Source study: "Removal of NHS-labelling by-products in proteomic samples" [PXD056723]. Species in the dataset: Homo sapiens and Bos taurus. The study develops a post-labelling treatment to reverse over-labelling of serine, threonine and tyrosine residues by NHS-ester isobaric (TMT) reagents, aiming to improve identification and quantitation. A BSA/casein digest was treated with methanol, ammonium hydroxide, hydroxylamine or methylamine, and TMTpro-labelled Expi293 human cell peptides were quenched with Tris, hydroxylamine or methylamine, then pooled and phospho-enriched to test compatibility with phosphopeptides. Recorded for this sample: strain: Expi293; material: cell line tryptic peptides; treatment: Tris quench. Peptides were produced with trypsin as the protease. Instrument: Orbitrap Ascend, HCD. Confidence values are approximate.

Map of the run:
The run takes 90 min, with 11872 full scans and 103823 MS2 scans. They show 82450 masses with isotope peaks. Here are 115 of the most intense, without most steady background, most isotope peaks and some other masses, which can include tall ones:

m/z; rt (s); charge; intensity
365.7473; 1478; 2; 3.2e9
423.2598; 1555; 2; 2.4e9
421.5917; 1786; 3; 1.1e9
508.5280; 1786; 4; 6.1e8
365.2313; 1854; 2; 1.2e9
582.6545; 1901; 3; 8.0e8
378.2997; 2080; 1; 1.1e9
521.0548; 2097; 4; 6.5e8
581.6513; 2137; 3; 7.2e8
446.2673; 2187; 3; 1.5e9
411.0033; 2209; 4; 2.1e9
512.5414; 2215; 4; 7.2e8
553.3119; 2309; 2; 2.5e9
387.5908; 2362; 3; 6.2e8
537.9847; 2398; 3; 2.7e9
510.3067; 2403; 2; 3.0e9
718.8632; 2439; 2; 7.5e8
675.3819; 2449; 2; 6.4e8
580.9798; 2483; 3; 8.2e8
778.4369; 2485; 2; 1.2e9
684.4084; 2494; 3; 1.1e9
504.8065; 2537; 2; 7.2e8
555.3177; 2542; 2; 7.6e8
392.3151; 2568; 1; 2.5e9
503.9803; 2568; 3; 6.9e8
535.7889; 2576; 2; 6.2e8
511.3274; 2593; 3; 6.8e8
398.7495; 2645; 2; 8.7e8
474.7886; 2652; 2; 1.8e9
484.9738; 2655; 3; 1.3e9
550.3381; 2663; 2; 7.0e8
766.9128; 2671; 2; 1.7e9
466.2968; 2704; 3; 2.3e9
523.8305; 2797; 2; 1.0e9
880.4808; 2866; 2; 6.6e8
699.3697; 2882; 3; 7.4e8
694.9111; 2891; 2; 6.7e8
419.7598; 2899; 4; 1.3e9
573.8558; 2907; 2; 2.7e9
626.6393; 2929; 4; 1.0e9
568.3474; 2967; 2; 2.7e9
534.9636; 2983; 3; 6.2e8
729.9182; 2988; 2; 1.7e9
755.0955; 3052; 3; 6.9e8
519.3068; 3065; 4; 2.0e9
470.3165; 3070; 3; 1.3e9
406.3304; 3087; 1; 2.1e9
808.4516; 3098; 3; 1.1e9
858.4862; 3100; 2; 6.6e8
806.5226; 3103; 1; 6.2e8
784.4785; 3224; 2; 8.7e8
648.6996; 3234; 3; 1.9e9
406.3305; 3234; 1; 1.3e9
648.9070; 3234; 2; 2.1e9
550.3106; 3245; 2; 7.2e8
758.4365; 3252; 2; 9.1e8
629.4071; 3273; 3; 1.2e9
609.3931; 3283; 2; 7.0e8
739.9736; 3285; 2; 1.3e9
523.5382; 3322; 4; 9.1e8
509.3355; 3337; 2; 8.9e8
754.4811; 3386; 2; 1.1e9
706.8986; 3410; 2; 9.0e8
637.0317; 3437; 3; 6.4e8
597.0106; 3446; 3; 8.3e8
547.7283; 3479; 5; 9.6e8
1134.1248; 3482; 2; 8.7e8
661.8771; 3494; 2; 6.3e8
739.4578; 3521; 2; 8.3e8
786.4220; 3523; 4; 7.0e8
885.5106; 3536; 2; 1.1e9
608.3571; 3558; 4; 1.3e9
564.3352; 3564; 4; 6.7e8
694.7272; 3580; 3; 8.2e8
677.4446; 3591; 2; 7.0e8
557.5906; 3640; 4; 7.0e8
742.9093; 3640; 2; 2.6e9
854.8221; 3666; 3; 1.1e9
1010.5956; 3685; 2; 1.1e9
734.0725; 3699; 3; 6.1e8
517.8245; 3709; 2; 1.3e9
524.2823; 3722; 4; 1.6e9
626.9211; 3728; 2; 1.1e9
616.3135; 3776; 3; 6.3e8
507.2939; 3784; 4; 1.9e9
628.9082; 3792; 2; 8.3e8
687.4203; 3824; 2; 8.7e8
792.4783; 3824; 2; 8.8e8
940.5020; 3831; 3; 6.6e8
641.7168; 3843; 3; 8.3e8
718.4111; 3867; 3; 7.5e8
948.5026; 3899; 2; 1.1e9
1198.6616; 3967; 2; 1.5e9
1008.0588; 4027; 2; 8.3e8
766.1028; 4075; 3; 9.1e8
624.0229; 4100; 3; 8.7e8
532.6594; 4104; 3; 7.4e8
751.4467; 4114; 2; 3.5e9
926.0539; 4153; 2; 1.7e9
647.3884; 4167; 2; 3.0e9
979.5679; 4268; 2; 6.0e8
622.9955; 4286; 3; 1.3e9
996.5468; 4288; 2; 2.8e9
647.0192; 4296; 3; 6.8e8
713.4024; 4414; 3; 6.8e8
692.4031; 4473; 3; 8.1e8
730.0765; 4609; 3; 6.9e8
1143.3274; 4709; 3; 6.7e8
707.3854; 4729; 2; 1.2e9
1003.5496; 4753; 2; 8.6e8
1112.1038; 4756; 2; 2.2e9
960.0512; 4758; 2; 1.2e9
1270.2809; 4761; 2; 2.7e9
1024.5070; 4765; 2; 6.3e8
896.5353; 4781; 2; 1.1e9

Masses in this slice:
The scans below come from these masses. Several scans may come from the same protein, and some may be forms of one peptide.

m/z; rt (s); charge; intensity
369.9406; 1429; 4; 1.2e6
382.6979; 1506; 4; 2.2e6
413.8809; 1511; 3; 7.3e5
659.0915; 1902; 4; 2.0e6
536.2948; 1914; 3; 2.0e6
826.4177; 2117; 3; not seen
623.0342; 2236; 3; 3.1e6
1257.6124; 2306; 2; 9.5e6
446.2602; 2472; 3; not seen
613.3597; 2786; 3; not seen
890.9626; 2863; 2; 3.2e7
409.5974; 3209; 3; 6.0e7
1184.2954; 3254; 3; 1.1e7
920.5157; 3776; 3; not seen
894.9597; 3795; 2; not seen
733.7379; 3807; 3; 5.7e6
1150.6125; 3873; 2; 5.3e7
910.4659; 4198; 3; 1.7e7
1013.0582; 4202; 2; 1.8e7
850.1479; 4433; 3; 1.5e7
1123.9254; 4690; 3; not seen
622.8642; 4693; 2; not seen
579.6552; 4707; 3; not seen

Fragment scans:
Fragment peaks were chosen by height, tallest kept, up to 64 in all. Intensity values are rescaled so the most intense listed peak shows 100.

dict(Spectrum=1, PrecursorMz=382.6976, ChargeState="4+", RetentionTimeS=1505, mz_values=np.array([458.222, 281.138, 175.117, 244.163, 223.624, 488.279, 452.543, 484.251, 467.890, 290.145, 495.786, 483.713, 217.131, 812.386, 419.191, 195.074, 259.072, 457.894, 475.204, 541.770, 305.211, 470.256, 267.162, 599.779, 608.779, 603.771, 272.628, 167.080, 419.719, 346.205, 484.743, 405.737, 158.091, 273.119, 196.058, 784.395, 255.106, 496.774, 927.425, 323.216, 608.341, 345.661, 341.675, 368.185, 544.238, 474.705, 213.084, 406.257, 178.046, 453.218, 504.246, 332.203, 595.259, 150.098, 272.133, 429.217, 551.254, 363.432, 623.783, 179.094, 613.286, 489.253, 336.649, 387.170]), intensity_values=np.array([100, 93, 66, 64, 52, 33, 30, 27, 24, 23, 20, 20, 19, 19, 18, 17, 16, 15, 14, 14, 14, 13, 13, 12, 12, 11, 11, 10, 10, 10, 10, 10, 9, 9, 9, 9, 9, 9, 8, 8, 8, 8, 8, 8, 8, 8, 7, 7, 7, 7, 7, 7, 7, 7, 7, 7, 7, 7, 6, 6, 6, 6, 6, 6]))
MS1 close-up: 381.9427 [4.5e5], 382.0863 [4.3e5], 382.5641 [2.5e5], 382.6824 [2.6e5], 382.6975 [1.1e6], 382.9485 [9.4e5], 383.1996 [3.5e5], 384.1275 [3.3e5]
Matched peaks: 175.12 -> y1 +R, 290.15 -> y2 +D, 223.62 -> y3 2+ +R, 281.14 -> y4 2+ +D, 345.66 -> y5 2+ +E, 419.19 -> y6 2+ +F, 483.71 -> y7 2+ +E, 406.26 -> b1 +(+304.21)-T, 346.21 -> b3 2+ +RE, 484.25 -> b5 2+ +FE, 541.77 -> b6 2+ +D, 158.09 -> y1-NH3, 272.13 -> y2-H2O, 273.12 -> y2-NH3, 429.22 -> y3-NH3, 544.24 -> y4-NH3, 272.63 -> y4-NH3 2+, 336.65 -> y5-H2O 2+, 474.71 -> y7-H2O 2+, 475.20 -> y7-NH3 2+, 305.21 -> cleaved tag
Best match: (+304.21)-TREFEDRDR (99%)
From: Core-binding factor subunit beta (CBFB, Q13951)

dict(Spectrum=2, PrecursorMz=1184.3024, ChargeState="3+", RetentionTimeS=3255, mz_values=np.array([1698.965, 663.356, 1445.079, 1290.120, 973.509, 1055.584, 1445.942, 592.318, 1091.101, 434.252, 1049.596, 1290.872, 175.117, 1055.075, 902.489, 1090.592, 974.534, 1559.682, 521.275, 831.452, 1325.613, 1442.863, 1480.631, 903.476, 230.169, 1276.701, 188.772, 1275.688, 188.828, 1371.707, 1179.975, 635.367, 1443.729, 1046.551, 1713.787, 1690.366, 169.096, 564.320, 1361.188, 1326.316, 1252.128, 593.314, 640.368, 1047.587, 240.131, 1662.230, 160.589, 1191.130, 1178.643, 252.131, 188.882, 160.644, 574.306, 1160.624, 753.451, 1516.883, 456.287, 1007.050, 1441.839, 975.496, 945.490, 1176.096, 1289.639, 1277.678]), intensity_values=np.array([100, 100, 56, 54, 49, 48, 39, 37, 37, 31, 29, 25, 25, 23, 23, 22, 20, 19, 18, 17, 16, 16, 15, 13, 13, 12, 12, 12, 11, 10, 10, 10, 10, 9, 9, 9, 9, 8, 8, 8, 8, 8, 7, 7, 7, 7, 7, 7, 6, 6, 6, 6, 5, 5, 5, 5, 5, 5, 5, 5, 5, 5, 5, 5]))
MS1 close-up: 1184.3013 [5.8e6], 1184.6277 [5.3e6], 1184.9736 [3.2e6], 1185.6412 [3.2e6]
Matched peaks: 175.12 -> y1 +R, 456.29 -> y4 +PAI, 640.37 -> y6 +PS, 753.45 -> y7 +L, 1049.60 -> y10 +PQA, 1178.64 -> y11 +E, 1275.69 -> y12 +P, 1055.08 -> y20 2+, 1090.59 -> y21 2+ +A, 434.25 -> b1 +(+304.21)-E, 521.28 -> b2 +S, 592.32 -> b3 +A, 663.36 -> b4 +A, 831.45 -> b6 +PA, 902.49 -> b7 +A, 973.51 -> b8 +A, 1371.71 -> b12, 1160.62 -> y11-H2O, 1046.55 -> y20-NH3 2+, 574.31 -> b3-H2O, 564.32 -> a3, 240.13 -> internal AAP, 1055.58 -> y20 2+ iso1, 1091.10 -> y21 2+ iso1, 1276.70 -> y12 iso1
Best match: (+304.21)-ESAAPAAAPTAEAPPPSVVTRPEPQALPSPAIR (90%)
From: Probable ATP-dependent RNA helicase DDX17 (DDX17, Q92841)

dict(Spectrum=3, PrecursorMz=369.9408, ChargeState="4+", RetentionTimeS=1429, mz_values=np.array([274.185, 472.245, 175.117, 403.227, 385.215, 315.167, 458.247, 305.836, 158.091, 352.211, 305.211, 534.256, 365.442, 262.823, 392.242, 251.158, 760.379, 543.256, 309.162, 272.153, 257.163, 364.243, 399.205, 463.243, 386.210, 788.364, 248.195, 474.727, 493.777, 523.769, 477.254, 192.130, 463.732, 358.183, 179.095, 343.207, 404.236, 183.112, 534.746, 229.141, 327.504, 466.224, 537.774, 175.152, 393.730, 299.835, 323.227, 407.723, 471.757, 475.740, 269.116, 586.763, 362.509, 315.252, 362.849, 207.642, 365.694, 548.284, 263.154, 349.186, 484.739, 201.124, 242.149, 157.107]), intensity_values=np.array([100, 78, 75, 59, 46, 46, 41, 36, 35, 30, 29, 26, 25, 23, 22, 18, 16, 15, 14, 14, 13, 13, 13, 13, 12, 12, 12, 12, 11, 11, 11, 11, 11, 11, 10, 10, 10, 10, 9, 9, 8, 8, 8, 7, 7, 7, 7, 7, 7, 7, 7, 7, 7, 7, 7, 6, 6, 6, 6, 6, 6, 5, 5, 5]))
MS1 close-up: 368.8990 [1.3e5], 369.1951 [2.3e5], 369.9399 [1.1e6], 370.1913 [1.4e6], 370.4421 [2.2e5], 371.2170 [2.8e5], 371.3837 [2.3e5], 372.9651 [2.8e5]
Matched peaks: 175.12 -> y1 +R, 274.19 -> y2 +V, 403.23 -> y3 +E, 474.73 -> y7 2+, 543.26 -> y8 2+ +H, 362.51 -> y8 3+, 392.24 -> b1 +(+304.21)-S, 343.21 -> b3 2+ +HR, 229.14 -> b3 3+, 407.72 -> b4 2+ +E, 272.15 -> b4 3+, 472.25 -> b5 2+ +E, 315.17 -> b5 3+, 537.77 -> b6 2+ +M, 157.11 -> y1-H2O, 158.09 -> y1-NH3, 257.16 -> y2-NH3, 385.22 -> y3-H2O, 466.22 -> y7-NH3 2+, 534.26 -> y8-H2O 2+, 534.75 -> y8-NH3 2+, 399.21 -> b4-NH3 2+, 463.24 -> b5-H2O 2+, 463.73 -> b5-NH3 2+, 364.24 -> a1, 365.44 -> precursor-H2O 4+, 305.21 -> cleaved tag, 365.69 -> precursor-H2O 4+ iso1
Best match: (+304.21)-SHREEMEVR (99%)
From: Core-binding factor subunit beta (CBFB, Q13951)

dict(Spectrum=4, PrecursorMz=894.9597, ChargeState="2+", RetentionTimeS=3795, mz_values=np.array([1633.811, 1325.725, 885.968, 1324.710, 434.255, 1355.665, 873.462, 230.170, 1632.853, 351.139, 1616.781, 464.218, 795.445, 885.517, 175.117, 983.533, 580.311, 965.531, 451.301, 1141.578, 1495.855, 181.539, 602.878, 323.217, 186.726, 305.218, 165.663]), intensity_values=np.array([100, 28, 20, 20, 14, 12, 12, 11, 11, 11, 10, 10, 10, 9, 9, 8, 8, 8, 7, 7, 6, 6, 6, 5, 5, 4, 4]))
Matched peaks: 175.12 -> y1 +R, 580.31 -> y4 +ELY, 1355.67 -> y11, 434.26 -> b1 +(+304.21)-E, 795.45 -> b4 +TFL, 983.53 -> b6 +TS, 965.53 -> b6-H2O, 885.97 -> precursor-H2O 2+
Best match: (+304.21)-ETFLTSPEELYR (80%); or something unlisted (20%)
From: Activator of 90 kDa heat shock protein ATPase homolog 1 (AHSA1, O95433), if the peptide is right

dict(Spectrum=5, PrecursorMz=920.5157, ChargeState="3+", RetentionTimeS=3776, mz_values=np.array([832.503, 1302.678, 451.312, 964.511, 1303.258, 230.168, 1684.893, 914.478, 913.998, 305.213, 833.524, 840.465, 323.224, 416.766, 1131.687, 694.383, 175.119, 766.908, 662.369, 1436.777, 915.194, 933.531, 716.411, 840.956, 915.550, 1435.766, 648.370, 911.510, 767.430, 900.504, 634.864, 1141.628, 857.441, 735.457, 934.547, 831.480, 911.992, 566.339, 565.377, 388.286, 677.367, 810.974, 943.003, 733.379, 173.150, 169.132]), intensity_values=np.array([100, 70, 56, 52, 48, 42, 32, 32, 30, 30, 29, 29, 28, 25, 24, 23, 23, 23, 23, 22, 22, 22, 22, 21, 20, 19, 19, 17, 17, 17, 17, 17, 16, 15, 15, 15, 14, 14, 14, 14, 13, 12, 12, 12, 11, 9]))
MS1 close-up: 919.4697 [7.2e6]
Matched peaks: 451.31 -> y1 +K(+304.21), 735.46 -> y4 +GNL, 832.50 -> y5 +P, 416.77 -> y5 2+, 634.86 -> b7 2+, 716.41 -> b8 2+ +Y, 840.47 -> b10 2+ +TF, 914.00 -> b11 2+ +F, 964.51 -> b12 2+ +T, 915.55 -> y6-H2O, 305.21 -> cleaved tag
Best match: (+304.21)-STNK(+304.21)GTAYTFFTPGNLK(+304.21) (90%)
From: Probable ATP-dependent RNA helicase DDX17 (DDX17, Q92841)

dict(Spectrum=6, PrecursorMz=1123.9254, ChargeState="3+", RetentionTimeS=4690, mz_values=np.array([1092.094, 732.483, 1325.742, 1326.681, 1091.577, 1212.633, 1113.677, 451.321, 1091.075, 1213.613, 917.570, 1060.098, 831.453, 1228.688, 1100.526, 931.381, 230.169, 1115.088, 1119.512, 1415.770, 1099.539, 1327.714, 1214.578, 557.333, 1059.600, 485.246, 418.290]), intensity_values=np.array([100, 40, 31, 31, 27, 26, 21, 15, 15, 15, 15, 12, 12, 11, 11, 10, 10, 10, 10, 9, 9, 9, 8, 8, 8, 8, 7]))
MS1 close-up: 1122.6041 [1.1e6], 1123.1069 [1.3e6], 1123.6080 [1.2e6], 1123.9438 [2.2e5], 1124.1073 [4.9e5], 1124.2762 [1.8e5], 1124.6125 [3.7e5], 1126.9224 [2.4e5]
Matched peaks: 451.32 -> y1 +K(+304.21), 732.48 -> y4 +PAL, 917.57 -> y6 +GQ, 1113.68 -> y8 +PV, 1099.54 -> b7, 1212.63 -> b8 +I
Best match: (+304.21)-TEFTQGMILPTMNGESVDPVGQPALK(+304.21) via the M+1 peak (30%); or (+304.21)-TEFTQ(+0.98)GMILPTMNGESVDPVGQPALK(+304.21) (25%); or something unlisted (45%)
Deamidation and a 13C precursor both add about 1 Da.
From: Activator of 90 kDa heat shock protein ATPase homolog 1 (AHSA1, O95433), if the peptide is right

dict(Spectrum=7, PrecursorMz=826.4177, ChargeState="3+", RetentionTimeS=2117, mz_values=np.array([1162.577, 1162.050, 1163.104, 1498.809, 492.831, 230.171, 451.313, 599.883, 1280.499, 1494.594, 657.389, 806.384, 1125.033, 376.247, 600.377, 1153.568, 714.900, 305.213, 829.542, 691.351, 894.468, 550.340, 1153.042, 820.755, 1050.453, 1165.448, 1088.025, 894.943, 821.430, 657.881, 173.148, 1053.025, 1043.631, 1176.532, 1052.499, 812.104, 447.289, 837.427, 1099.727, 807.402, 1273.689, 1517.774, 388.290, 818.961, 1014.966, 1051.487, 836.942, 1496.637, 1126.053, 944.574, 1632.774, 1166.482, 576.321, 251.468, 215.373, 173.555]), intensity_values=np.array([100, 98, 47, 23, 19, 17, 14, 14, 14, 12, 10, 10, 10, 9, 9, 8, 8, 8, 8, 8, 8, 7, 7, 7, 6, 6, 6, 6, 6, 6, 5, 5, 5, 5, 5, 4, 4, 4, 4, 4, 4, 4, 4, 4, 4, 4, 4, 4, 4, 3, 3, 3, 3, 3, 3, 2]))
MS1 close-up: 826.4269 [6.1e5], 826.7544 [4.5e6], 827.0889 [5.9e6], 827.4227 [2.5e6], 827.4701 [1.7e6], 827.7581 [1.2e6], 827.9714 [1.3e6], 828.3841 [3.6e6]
Matched peaks: 451.31 -> y1 +K(+304.21), 492.83 -> y3 2+ +TK(+304.21), 550.34 -> y4 2+ +D, 599.88 -> y5 2+ +V, 657.39 -> y6 2+ +D, 376.25 -> b1 +(+304.21)-A, 447.29 -> b2 +A, 576.32 -> b3 +E, 691.35 -> b4 +D, 806.38 -> b5 +D, 1050.45 -> b7 +ED, 820.76 -> precursor-NH3 3+, 305.21 -> cleaved tag
Best match: (+304.21)-AAEDDEDNDVDTK(+304.21)K(+304.21) (90%)
From: Prothymosin alpha (Q2LDY9, Bos taurus)

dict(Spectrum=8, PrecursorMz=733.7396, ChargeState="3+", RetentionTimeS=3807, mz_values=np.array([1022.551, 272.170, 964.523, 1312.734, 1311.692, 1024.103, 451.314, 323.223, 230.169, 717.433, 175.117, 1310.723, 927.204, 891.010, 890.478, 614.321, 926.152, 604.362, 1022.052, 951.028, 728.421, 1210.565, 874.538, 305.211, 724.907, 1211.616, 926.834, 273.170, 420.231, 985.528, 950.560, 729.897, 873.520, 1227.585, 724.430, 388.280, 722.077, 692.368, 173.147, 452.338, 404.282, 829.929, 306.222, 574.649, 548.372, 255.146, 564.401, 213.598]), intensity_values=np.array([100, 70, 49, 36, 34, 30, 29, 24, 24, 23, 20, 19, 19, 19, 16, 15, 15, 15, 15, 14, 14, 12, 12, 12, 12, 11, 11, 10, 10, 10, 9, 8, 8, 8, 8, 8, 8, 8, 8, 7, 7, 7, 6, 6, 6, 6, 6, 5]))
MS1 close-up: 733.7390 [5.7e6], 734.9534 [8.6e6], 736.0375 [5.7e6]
Matched peaks: 175.12 -> y1 +R, 272.17 -> y2 +P, 614.32 -> y11 2+, 692.37 -> y13 2+ +GV, 890.48 -> y17 2+, 420.23 -> b1 +(+304.21)-D, 604.36 -> b3 +AL, 717.43 -> b4 +L, 873.52 -> b6 +VG, 964.52 -> b16 2+, 255.15 -> y2-NH3, 1210.57 -> y11-NH3, 891.01 -> b15-H2O 2+, 305.21 -> cleaved tag
Best match: (+304.21)-DALLVGVPAGSNPFREPR (90%)
From: Guanine nucleotide-binding protein G(I)/G(S)/G(O) subunit gamma-10 (GNG10, P50151)

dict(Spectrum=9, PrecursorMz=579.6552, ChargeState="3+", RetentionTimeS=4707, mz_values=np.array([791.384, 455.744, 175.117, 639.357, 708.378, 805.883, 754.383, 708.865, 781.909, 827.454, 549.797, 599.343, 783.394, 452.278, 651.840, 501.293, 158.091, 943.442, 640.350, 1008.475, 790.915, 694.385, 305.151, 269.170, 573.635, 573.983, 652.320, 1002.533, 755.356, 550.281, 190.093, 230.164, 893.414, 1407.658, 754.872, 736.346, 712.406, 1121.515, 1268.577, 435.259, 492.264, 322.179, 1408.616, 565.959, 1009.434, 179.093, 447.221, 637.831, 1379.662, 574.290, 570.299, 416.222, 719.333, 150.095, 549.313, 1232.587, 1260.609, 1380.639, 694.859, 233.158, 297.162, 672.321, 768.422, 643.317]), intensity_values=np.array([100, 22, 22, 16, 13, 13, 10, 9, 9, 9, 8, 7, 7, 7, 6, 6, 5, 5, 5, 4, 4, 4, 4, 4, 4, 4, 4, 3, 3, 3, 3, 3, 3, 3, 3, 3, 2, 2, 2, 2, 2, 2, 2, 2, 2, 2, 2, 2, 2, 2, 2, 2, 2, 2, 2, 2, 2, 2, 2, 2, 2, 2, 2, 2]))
Matched peaks: 175.12 -> y1 +R, 322.18 -> y2 +F, 435.26 -> y3 +L, 639.36 -> y5 +GF, 754.38 -> y6 +D, 455.74 -> y7 2+ +R, 452.28 -> b1 +(+304.21)-F, 599.34 -> b2 +F, 827.45 -> b4 +LD, 549.80 -> b6 2+ +RD, 651.84 -> b8 2+ +GF, 708.38 -> b9 2+ +L, 781.91 -> b10 2+ +F, 158.09 -> y1-NH3, 1008.48 -> y8-NH3, 643.32 -> b8-NH3 2+, 573.64 -> precursor-H2O 3+, 573.98 -> precursor-NH3 3+
Best match: (+304.21)-FFLDRDGFLFR (90%)
From: BTB/POZ domain-containing protein KCTD12 (KCTD12, Q96CX2) (or a close relative)

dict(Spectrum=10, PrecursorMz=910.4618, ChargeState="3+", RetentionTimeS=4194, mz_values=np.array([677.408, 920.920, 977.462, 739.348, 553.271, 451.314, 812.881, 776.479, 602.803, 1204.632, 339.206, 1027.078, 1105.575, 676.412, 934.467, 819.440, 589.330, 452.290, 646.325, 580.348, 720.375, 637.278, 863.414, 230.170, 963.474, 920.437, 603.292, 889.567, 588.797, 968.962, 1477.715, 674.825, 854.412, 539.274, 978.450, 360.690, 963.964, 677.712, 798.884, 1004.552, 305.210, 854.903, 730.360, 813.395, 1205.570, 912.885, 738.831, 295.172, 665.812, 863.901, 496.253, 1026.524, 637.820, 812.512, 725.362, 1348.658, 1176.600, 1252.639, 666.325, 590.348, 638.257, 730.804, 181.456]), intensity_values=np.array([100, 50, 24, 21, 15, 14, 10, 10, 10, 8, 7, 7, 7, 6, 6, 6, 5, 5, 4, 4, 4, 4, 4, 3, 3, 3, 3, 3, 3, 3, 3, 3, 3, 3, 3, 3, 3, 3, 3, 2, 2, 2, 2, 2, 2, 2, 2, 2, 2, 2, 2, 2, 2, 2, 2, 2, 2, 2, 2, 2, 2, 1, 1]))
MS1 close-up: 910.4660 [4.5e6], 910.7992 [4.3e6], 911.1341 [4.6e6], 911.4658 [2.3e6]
Matched peaks: 451.31 -> y1 +K(+304.21), 580.35 -> y2 +E, 677.41 -> y3 +P, 339.21 -> y3 2+, 776.48 -> y4 +V, 889.57 -> y5 +L, 452.29 -> b1 +(+304.21)-F, 589.33 -> b2 +H, 295.17 -> b2 2+, 720.38 -> b3 +M, 360.69 -> b3 2+, 819.44 -> b4 +V, 934.47 -> b5 +D, 496.25 -> b6 2+ +G, 553.27 -> b7 2+ +N, 602.80 -> b8 2+ +V, 646.33 -> b9 2+ +S, 1348.66 -> b10 +G, 674.83 -> b10 2+, 1477.72 -> b11 +E, 739.35 -> b11 2+, 812.88 -> b12 2+ +F, 863.41 -> b13 2+ +T, 920.92 -> b14 2+ +D, 977.46 -> b15 2+ +L, 637.82 -> b9-NH3 2+, 665.81 -> b10-H2O 2+, 666.33 -> b10-NH3 2+, 730.36 -> b11-H2O 2+, 854.41 -> b13-H2O 2+, 854.90 -> b13-NH3 2+, 968.96 -> b15-NH3 2+, 305.21 -> cleaved tag
Best match: (+304.21)-FHMVDGNVSGEFTDLVPEK(+304.21) (99%)
From: Activator of 90 kDa heat shock protein ATPase homolog 1 (AHSA1, O95433)

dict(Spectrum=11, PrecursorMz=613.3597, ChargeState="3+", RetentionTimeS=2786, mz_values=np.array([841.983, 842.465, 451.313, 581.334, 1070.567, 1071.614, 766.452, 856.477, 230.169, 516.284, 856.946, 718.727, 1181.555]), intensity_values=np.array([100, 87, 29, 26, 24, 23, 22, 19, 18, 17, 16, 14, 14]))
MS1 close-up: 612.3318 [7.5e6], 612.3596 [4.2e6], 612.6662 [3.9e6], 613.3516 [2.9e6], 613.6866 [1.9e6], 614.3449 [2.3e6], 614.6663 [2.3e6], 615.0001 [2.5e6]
Matched peaks: no assignments
Best match: unknown

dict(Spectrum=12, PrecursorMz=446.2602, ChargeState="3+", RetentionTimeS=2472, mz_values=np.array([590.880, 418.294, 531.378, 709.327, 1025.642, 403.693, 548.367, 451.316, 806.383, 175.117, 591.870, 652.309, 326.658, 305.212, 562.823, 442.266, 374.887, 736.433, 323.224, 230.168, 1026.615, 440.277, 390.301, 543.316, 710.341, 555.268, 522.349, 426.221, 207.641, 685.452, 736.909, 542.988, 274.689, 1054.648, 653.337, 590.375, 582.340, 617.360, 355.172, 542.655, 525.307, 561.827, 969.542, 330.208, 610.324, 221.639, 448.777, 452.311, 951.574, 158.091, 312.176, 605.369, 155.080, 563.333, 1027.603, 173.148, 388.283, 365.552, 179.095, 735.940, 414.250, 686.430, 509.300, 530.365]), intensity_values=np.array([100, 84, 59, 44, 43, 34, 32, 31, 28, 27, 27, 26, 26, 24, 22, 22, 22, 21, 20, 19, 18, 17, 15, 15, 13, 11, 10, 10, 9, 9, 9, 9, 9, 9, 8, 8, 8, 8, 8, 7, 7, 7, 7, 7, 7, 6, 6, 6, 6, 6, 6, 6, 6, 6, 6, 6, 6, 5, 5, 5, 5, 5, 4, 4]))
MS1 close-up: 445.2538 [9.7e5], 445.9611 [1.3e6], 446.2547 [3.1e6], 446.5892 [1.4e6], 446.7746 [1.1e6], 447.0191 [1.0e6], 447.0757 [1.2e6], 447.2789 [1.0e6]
Matched peaks: 175.12 -> y1 +R, 312.18 -> y2 +H, 426.22 -> y3 +N, 555.27 -> y4 +E, 652.31 -> y5 +P, 326.66 -> y5 2+, 709.33 -> y6 +G, 355.17 -> y6 2+, 806.38 -> y7 +P, 403.69 -> y7 2+, 418.29 -> b1 +(+304.21)-L, 531.38 -> b2 +L, 685.45 -> b4 +PG, 158.09 -> y1-NH3, 390.30 -> a1, 305.21 -> cleaved tag
Best match: (+304.21)-LLPGPENHR (90%)
From: Proline-, glutamic acid- and leucine-rich protein 1 (PELP1, Q8IZL8)

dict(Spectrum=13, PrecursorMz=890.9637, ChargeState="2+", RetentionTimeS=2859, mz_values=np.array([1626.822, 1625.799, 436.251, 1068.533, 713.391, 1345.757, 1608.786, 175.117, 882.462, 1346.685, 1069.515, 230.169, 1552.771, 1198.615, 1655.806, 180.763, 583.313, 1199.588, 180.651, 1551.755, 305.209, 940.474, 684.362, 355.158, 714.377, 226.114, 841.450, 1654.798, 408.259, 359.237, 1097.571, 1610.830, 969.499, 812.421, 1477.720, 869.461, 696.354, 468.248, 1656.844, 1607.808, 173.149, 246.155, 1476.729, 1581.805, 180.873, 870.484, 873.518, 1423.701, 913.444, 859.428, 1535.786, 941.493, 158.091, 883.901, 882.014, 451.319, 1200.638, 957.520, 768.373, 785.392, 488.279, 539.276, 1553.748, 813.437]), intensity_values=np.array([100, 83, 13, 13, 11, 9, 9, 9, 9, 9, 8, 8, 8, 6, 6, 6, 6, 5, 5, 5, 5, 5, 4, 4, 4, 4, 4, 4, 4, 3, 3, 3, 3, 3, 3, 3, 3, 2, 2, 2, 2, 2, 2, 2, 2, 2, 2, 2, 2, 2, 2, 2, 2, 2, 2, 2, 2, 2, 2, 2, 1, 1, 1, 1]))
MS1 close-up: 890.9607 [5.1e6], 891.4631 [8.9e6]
Matched peaks: 175.12 -> y1 +R, 246.16 -> y2 +A, 359.24 -> y3 +L, 488.28 -> y4 +E, 713.39 -> y6 +PQ, 841.45 -> y7 +Q, 969.50 -> y8 +Q, 1097.57 -> y9 +Q, 1198.62 -> y10 +T, 436.25 -> b1 +(+304.21)-M, 583.31 -> b2 +F, 684.36 -> b3 +T, 812.42 -> b4 +Q, 940.47 -> b5 +Q, 1068.53 -> b6 +Q, 1535.79 -> b10, 158.09 -> y1-NH3, 696.35 -> y6-NH3, 408.26 -> a1, 882.46 -> precursor-NH3 2+, 355.16 -> internal PQE, 539.28 -> internal PQELA, 305.21 -> cleaved tag
Best match: (+304.21)-MFTQQQPQELAR (99%)
From: BTB/POZ domain-containing protein KCTD12 (KCTD12, Q96CX2)

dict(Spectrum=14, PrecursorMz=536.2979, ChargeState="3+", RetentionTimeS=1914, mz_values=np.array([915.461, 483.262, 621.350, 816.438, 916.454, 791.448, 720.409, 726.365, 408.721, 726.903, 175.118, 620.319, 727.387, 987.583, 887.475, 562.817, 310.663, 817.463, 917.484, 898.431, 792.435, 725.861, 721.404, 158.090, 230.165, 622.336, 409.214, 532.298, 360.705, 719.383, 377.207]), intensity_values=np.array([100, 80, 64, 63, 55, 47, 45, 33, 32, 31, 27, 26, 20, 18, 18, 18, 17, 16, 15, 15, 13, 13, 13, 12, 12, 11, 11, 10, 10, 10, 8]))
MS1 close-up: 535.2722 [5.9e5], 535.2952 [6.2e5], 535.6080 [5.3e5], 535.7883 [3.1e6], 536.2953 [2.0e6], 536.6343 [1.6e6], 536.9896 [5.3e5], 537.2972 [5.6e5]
Matched peaks: 175.12 -> y1 +R, 483.26 -> y4 +PPN, 620.32 -> y5 +H, 310.66 -> y5 2+, 719.38 -> y6 +V, 816.44 -> y7 +P, 408.72 -> y7 2+, 887.48 -> y8 +A, 621.35 -> b4, 720.41 -> b5 +V, 791.45 -> b6 +A, 562.82 -> b9 2+ +PVH, 158.09 -> y1-NH3, 532.30 -> b3-H2O
Best match: (+304.21)-TGSAVAPVHPPNR (99%)
From: Proline-, glutamic acid- and leucine-rich protein 1 (PELP1, Q8IZL8)

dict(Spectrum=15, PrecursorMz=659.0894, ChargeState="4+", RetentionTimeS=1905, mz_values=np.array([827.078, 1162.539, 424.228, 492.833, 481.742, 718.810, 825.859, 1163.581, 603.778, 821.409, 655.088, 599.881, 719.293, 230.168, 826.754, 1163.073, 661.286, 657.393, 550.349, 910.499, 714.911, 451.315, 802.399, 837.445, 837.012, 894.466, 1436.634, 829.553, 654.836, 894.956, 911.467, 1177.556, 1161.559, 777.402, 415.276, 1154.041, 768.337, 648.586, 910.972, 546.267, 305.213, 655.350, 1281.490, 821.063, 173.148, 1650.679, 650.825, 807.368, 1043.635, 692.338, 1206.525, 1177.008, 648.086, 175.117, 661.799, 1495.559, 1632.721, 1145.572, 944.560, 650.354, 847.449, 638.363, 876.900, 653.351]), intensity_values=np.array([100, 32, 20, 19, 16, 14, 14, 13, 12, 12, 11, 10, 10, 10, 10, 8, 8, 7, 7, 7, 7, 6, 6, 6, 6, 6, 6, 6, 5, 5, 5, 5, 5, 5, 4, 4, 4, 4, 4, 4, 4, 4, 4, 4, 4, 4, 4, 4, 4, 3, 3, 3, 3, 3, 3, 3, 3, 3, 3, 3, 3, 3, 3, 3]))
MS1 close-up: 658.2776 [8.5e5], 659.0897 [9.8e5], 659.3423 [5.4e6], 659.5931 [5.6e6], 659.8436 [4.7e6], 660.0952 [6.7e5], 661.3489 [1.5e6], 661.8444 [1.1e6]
Relative to scan 7, the neutral mass is about 156.10 Da heavier. The peaks in common include scan 7's y1, y3 2+, y4 2+, y5 2+ and y6 2+. Moved by the same mass: that scan's b4 to 847.45 (b5 here).
Matched peaks: 451.32 -> y1 +K(+304.21), 492.83 -> y3 2+ +TK(+304.21), 550.35 -> y4 2+ +D, 599.88 -> y5 2+ +V, 657.39 -> y6 2+ +D, 847.45 -> b5, 424.23 -> b5 2+, 481.74 -> b6 2+ +D, 546.27 -> b7 2+ +E, 603.78 -> b8 2+ +D, 654.84 -> precursor-NH3 4+, 305.21 -> cleaved tag, 655.09 -> precursor-NH3 4+ iso1
Best match: (+304.21)-RAAEDDEDNDVDTK(+304.21)K(+304.21) (90%)
From: Prothymosin alpha (Q2LDY9, Bos taurus)

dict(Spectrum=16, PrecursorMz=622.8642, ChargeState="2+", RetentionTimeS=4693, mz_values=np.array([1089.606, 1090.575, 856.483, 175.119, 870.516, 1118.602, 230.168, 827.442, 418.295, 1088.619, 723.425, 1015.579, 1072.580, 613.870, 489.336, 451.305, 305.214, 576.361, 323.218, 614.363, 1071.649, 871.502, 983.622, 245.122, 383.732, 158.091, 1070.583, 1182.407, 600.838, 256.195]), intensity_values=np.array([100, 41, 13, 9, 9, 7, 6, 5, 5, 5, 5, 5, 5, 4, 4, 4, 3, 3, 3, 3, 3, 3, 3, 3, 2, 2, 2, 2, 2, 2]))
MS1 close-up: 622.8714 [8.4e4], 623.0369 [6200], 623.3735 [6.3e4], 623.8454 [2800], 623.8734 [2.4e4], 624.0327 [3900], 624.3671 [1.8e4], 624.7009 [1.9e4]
Matched peaks: 175.12 -> y1 +R, 827.44 -> y7, 418.30 -> b1 +(+304.21)-L, 489.34 -> b2 +A, 576.36 -> b3 +S, 723.43 -> b4 +F, 870.52 -> b5 +F, 158.09 -> y1-NH3, 245.12 -> y2-NH3, 613.87 -> precursor-H2O 2+, 614.36 -> precursor-NH3 2+, 305.21 -> cleaved tag
Best match: (+304.21)-LASFFLSR (99%)
From: Proline-, glutamic acid- and leucine-rich protein 1 (PELP1, Q8IZL8)

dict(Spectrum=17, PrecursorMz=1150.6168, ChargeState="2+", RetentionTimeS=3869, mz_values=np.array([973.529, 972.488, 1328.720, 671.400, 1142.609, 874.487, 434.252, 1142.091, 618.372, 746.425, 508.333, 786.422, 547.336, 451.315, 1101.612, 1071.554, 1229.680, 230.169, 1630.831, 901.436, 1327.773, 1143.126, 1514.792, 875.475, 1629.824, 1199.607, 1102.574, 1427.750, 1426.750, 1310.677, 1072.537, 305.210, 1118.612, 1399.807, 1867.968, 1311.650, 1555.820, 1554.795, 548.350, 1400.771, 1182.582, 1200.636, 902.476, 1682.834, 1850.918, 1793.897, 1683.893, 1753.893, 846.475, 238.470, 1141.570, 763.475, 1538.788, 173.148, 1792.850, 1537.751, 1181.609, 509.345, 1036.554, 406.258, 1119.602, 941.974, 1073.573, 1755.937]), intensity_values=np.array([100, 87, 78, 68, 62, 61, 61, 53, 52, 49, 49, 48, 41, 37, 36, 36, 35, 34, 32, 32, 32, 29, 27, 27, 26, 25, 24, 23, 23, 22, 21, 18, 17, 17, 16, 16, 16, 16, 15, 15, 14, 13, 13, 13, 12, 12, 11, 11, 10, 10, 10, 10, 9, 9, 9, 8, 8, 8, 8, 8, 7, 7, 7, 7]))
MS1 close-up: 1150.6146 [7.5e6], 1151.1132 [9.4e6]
Matched peaks: 451.32 -> y1 +K(+304.21), 508.33 -> y2 +G, 671.40 -> y3 +Y, 786.42 -> y4 +D, 901.44 -> y5 +D, 972.49 -> y6 +A, 1071.55 -> y7 +V, 1199.61 -> y8 +Q, 1426.75 -> y10 +VQ, 1554.80 -> y11 +Q, 1682.83 -> y12 +Q, 1753.89 -> y13 +A, 434.25 -> b1 +(+304.21)-E, 547.34 -> b2 +L, 618.37 -> b3 +A, 746.43 -> b4 +Q, 874.49 -> b5 +Q, 1101.61 -> b7 +VQ, 1229.68 -> b8 +Q, 1328.72 -> b9 +V, 1514.79 -> b11 +AD, 1629.82 -> b12 +D, 1181.61 -> y8-H2O, 1182.58 -> y8-NH3, 1537.75 -> y11-NH3, 406.26 -> a1, 1142.09 -> precursor-NH3 2+, 305.21 -> cleaved tag, 1427.75 -> y10 iso1, 1630.83 -> b12 iso1
Best match: (+304.21)-ELAQQVQQVADDYGK(+304.21) (99%)
From: Probable ATP-dependent RNA helicase DDX17 (DDX17, Q92841)

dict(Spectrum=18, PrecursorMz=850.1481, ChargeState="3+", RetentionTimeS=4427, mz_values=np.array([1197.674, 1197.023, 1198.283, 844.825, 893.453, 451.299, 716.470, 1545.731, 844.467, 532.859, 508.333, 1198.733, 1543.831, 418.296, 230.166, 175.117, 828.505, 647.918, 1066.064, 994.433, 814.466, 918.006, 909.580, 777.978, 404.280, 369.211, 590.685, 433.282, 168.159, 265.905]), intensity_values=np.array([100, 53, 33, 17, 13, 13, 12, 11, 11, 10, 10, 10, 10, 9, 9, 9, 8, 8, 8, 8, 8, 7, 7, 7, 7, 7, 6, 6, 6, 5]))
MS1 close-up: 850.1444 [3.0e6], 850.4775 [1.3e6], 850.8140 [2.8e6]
Matched peaks: 175.12 -> y1 +R, 893.45 -> y7, 1066.06 -> y15 2+, 418.30 -> b1 +(+304.21)-I, 532.86 -> b4 2+ +TLK(+304.21), 647.92 -> b6 2+ +ET, 777.98 -> b8 2+ +FL, 828.51 -> b9 2+ +T, 844.47 -> precursor-NH3 3+
Best match: (+304.21)-ITLK(+304.21)ETFLTSPEELYR (90%)
From: Activator of 90 kDa heat shock protein ATPase homolog 1 (AHSA1, O95433)

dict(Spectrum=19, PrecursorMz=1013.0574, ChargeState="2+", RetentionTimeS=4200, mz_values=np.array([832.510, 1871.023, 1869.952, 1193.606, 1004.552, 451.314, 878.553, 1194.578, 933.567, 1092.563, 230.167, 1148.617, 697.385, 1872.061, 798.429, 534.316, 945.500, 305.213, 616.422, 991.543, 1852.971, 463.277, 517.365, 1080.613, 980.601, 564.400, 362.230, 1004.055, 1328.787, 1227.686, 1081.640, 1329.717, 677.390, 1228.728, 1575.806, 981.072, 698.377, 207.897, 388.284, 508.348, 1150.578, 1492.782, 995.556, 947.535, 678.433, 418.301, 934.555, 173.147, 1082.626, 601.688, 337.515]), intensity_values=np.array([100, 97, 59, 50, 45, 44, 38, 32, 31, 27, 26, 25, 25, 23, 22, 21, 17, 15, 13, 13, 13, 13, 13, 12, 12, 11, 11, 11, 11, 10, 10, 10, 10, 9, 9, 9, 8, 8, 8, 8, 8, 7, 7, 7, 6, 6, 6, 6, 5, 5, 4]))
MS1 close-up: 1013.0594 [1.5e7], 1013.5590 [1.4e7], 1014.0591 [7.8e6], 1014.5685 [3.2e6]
Matched peaks: 451.31 -> y1 +K(+304.21), 564.40 -> y2 +L, 678.43 -> y3 +N, 832.51 -> y5 +PG, 933.57 -> y6 +T, 1080.61 -> y7 +F, 1227.69 -> y8 +F, 362.23 -> b1 +(+304.21)-G, 463.28 -> b2 +T, 534.32 -> b3 +A, 697.39 -> b4 +Y, 798.43 -> b5 +T, 945.50 -> b6 +F, 1092.56 -> b7 +F, 1193.61 -> b8 +T, 1004.06 -> precursor-H2O 2+, 1004.55 -> precursor-NH3 2+, 305.21 -> cleaved tag
Best match: (+304.21)-GTAYTFFTPGNLK(+304.21) (99%)
From: Probable ATP-dependent RNA helicase DDX17 (DDX17, Q92841)

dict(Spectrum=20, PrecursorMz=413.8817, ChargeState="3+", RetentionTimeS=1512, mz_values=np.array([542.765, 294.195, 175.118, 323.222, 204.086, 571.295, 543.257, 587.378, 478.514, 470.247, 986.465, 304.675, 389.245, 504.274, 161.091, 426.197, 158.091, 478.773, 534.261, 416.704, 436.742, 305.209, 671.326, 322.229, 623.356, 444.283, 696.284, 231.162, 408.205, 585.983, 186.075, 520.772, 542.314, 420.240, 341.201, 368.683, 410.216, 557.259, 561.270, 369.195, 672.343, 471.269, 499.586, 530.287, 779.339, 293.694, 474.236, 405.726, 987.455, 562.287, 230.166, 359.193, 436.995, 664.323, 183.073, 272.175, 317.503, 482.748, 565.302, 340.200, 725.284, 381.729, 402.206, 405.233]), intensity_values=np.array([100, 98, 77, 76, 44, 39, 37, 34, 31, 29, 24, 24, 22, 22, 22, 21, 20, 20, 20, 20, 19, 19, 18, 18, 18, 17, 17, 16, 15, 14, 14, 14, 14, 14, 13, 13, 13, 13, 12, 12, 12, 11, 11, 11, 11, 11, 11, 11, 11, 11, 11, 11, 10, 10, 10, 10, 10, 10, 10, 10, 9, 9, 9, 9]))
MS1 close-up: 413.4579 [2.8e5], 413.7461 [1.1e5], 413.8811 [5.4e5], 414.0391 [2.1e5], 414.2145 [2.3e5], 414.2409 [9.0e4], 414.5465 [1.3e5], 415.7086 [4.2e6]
Matched peaks: 175.12 -> y1 +R, 389.25 -> y3 +LT, 504.27 -> y4 +D, 779.34 -> y6 +C(+57.02)D, 231.16 -> b1 2+ +(+304.21)-R, 368.68 -> b3 2+ +C(+57.02)D, 426.20 -> b4 2+ +D, 482.75 -> b5 2+ +L, 158.09 -> y1-NH3, 474.24 -> b5-NH3 2+, 408.21 -> precursor-NH3 3+
Best match: (+304.21)-RC(+57.02)DDLTR (95%)
From: Probable ATP-dependent RNA helicase DDX17 (DDX17, Q92841)

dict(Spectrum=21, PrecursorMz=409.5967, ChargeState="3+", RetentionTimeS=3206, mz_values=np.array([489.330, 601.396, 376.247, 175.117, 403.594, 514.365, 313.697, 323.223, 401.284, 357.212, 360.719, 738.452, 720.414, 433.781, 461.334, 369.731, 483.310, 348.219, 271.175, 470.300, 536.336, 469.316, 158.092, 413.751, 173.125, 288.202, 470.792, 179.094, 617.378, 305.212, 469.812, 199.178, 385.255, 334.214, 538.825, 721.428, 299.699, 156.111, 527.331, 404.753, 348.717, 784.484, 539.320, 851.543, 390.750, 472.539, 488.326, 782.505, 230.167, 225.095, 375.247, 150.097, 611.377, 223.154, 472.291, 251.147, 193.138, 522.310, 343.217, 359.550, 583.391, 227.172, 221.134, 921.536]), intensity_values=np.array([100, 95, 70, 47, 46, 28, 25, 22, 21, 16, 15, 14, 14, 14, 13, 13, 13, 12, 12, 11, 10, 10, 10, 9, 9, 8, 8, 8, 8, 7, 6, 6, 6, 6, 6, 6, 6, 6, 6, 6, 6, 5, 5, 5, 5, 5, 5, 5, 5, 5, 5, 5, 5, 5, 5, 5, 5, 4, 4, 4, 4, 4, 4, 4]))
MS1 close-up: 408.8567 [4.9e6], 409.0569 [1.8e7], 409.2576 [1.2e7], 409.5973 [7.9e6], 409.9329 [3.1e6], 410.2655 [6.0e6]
Matched peaks: 175.12 -> y1 +R, 288.20 -> y2 +L, 401.28 -> y3 +L, 514.37 -> y4 +L, 601.40 -> y5 +S, 738.45 -> y6 +H, 369.73 -> y6 2+, 851.54 -> y7 +L, 376.25 -> b1 +(+304.21)-A, 489.33 -> b2 +L, 313.70 -> b3 2+ +H, 357.21 -> b4 2+ +S, 413.75 -> b5 2+ +L, 470.30 -> b6 2+ +L, 158.09 -> y1-NH3, 271.18 -> y2-NH3, 583.39 -> y5-H2O, 721.43 -> y6-NH3, 404.75 -> b5-H2O 2+, 461.33 -> a2, 403.59 -> precursor-H2O 3+, 199.18 -> internal LL-CO, 223.15 -> internal LH-CO, 225.10 -> internal HS, 227.17 -> internal LL, 251.15 -> internal LH, 305.21 -> cleaved tag
Best match: (+304.21)-ALHSLLLR (99%)
From: Platelet-activating factor acetylhydrolase IB subunit alpha1 (PAFAH1B3, Q15102)

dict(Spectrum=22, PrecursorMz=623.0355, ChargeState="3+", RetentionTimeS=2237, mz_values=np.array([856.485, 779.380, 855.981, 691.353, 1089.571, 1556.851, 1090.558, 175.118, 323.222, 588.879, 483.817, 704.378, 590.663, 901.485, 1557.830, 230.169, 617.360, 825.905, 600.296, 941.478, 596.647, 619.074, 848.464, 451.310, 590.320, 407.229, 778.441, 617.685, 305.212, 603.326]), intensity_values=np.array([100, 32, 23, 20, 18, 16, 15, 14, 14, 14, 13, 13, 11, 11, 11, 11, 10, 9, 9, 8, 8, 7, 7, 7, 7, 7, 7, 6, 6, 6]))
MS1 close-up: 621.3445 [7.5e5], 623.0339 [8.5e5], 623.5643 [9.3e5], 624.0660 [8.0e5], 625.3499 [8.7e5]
Matched peaks: 175.12 -> y1 +R, 691.35 -> y6, 901.49 -> y8 +PI, 483.82 -> b3 2+ +(+304.21)-TK(+304.21)Q, 588.88 -> b5 2+ +PI, 617.36 -> precursor-NH3 3+, 305.21 -> cleaved tag
Best match: (+304.21)-TK(+304.21)QPIPAAYNR (90%)
From: Parafibromin (CDC73, Q6P1J9)

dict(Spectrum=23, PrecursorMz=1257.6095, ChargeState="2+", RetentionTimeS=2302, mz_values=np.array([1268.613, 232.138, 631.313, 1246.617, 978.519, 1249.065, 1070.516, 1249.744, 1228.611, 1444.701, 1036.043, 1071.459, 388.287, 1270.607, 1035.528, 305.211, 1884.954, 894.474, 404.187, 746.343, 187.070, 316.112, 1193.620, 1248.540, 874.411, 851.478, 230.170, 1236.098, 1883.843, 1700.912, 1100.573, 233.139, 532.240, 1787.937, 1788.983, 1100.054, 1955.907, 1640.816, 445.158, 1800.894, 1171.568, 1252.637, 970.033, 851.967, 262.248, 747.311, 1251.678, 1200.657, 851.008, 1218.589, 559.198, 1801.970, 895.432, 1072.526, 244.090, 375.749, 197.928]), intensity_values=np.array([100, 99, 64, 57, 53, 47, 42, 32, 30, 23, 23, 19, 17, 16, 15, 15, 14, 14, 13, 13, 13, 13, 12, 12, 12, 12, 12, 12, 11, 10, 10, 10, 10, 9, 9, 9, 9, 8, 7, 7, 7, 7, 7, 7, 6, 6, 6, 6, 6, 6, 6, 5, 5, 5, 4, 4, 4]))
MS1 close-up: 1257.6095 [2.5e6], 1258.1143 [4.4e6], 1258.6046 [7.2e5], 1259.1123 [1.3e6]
Matched peaks: 232.14 -> y2 +GR, 404.19 -> y4 +GD, 532.24 -> y5 +Q, 631.31 -> y6 +V, 746.34 -> y7 +D, 874.41 -> y8 +Q, 1070.52 -> y10 +PV, 1171.57 -> y11 +T, 1268.61 -> y12 +P, 1700.91 -> y13 +K(+304.21), 1787.94 -> y14 +S, 894.47 -> y14 2+, 978.52 -> y16 2+ +PA, 1035.53 -> y17 2+ +N, 1100.05 -> y18 2+ +E, 187.07 -> b2 +(+42.01)-SG, 316.11 -> b3 +E, 445.16 -> b4 +E, 559.20 -> b5 +N, 1246.62 -> b9, 1444.70 -> b11 +PT, 1640.82 -> b13 +PV, 1228.61 -> b9-H2O, 244.09 -> internal EN, 305.21 -> cleaved tag
Best match: (+42.01)-SGEENPASK(+304.21)PTPVQDVQGDGR (99%)
From: Platelet-activating factor acetylhydrolase IB subunit alpha1 (PAFAH1B3, Q15102)

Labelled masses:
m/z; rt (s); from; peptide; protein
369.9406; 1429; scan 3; (+304.21)-SHREEMEVR; CBFB
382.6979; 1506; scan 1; (+304.21)-TREFEDRDR; CBFB
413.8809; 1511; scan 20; (+304.21)-RC(+57.02)DDLTR; DDX17
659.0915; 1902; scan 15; (+304.21)-RAAEDDEDNDVDTK(+304.21)K(+304.21); Prothymosin alpha (Q2LDY9)
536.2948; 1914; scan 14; (+304.21)-TGSAVAPVHPPNR; PELP1
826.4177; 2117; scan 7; (+304.21)-AAEDDEDNDVDTK(+304.21)K(+304.21); Prothymosin alpha (Q2LDY9)
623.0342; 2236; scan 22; (+304.21)-TK(+304.21)QPIPAAYNR; CDC73
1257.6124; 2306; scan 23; (+42.01)-SGEENPASK(+304.21)PTPVQDVQGDGR; PAFAH1B3
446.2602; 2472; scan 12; (+304.21)-LLPGPENHR; PELP1
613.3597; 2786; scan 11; unknown; -
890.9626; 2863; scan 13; (+304.21)-MFTQQQPQELAR; KCTD12
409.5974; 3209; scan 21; (+304.21)-ALHSLLLR; PAFAH1B3
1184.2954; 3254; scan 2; (+304.21)-ESAAPAAAPTAEAPPPSVVTRPEPQALPSPAIR; DDX17
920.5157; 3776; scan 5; (+304.21)-STNK(+304.21)GTAYTFFTPGNLK(+304.21); DDX17
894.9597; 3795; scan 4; (+304.21)-ETFLTSPEELYR (uncertain); AHSA1, if the peptide is right
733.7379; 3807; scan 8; (+304.21)-DALLVGVPAGSNPFREPR; GNG10
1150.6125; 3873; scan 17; (+304.21)-ELAQQVQQVADDYGK(+304.21); DDX17
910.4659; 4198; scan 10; (+304.21)-FHMVDGNVSGEFTDLVPEK(+304.21); AHSA1
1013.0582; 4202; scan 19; (+304.21)-GTAYTFFTPGNLK(+304.21); DDX17
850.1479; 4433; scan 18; (+304.21)-ITLK(+304.21)ETFLTSPEELYR; AHSA1
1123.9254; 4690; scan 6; (+304.21)-TEFTQGMILPTMNGESVDPVGQPALK(+304.21) via the M+1 peak (only a guess); AHSA1, if the peptide is right
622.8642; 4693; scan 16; (+304.21)-LASFFLSR; PELP1
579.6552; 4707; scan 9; (+304.21)-FFLDRDGFLFR; KCTD12 (or a close relative)

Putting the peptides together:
- Scans 1 and 3: 2 peptides of Core-binding factor subunit beta (CBFB, Q13951). These scans cover residues 150-167 of its 182 residues.
- Scans 2, 5, 17, 19 and 20: 5 peptides of Probable ATP-dependent RNA helicase DDX17 (DDX17, Q92841). These scans cover residues 36-68, 255-269, 430-436 and 512-528 of its 729 residues.
- Scans 7 and 15: 2 peptides of Prothymosin alpha (Q2LDY9, Bos taurus). These scans cover residues 88-102 of its 109 residues.
- Scans 9 and 13: 2 peptides of BTB/POZ domain-containing protein KCTD12 (KCTD12, Q96CX2). These scans cover residues 63-74 and 80-90 of its 325 residues. 1 of the peptides could also come from a close relative.
- Scans 10 and 18: 2 peptides of Activator of 90 kDa heat shock protein ATPase homolog 1 (AHSA1, O95433). These scans cover residues 209-224 and 250-268 of its 338 residues. Scans 4 and 6 may belong here too.
- Scans 12, 14 and 16: 3 peptides of Proline-, glutamic acid- and leucine-rich protein 1 (PELP1, Q8IZL8). These scans cover residues 49-61, 217-224 and 723-731 of its 1130 residues.
- Scans 21 and 23: 2 peptides of Platelet-activating factor acetylhydrolase IB subunit alpha1 (PAFAH1B3, Q15102). These scans cover residues 2-22 and 207-214 of its 231 residues.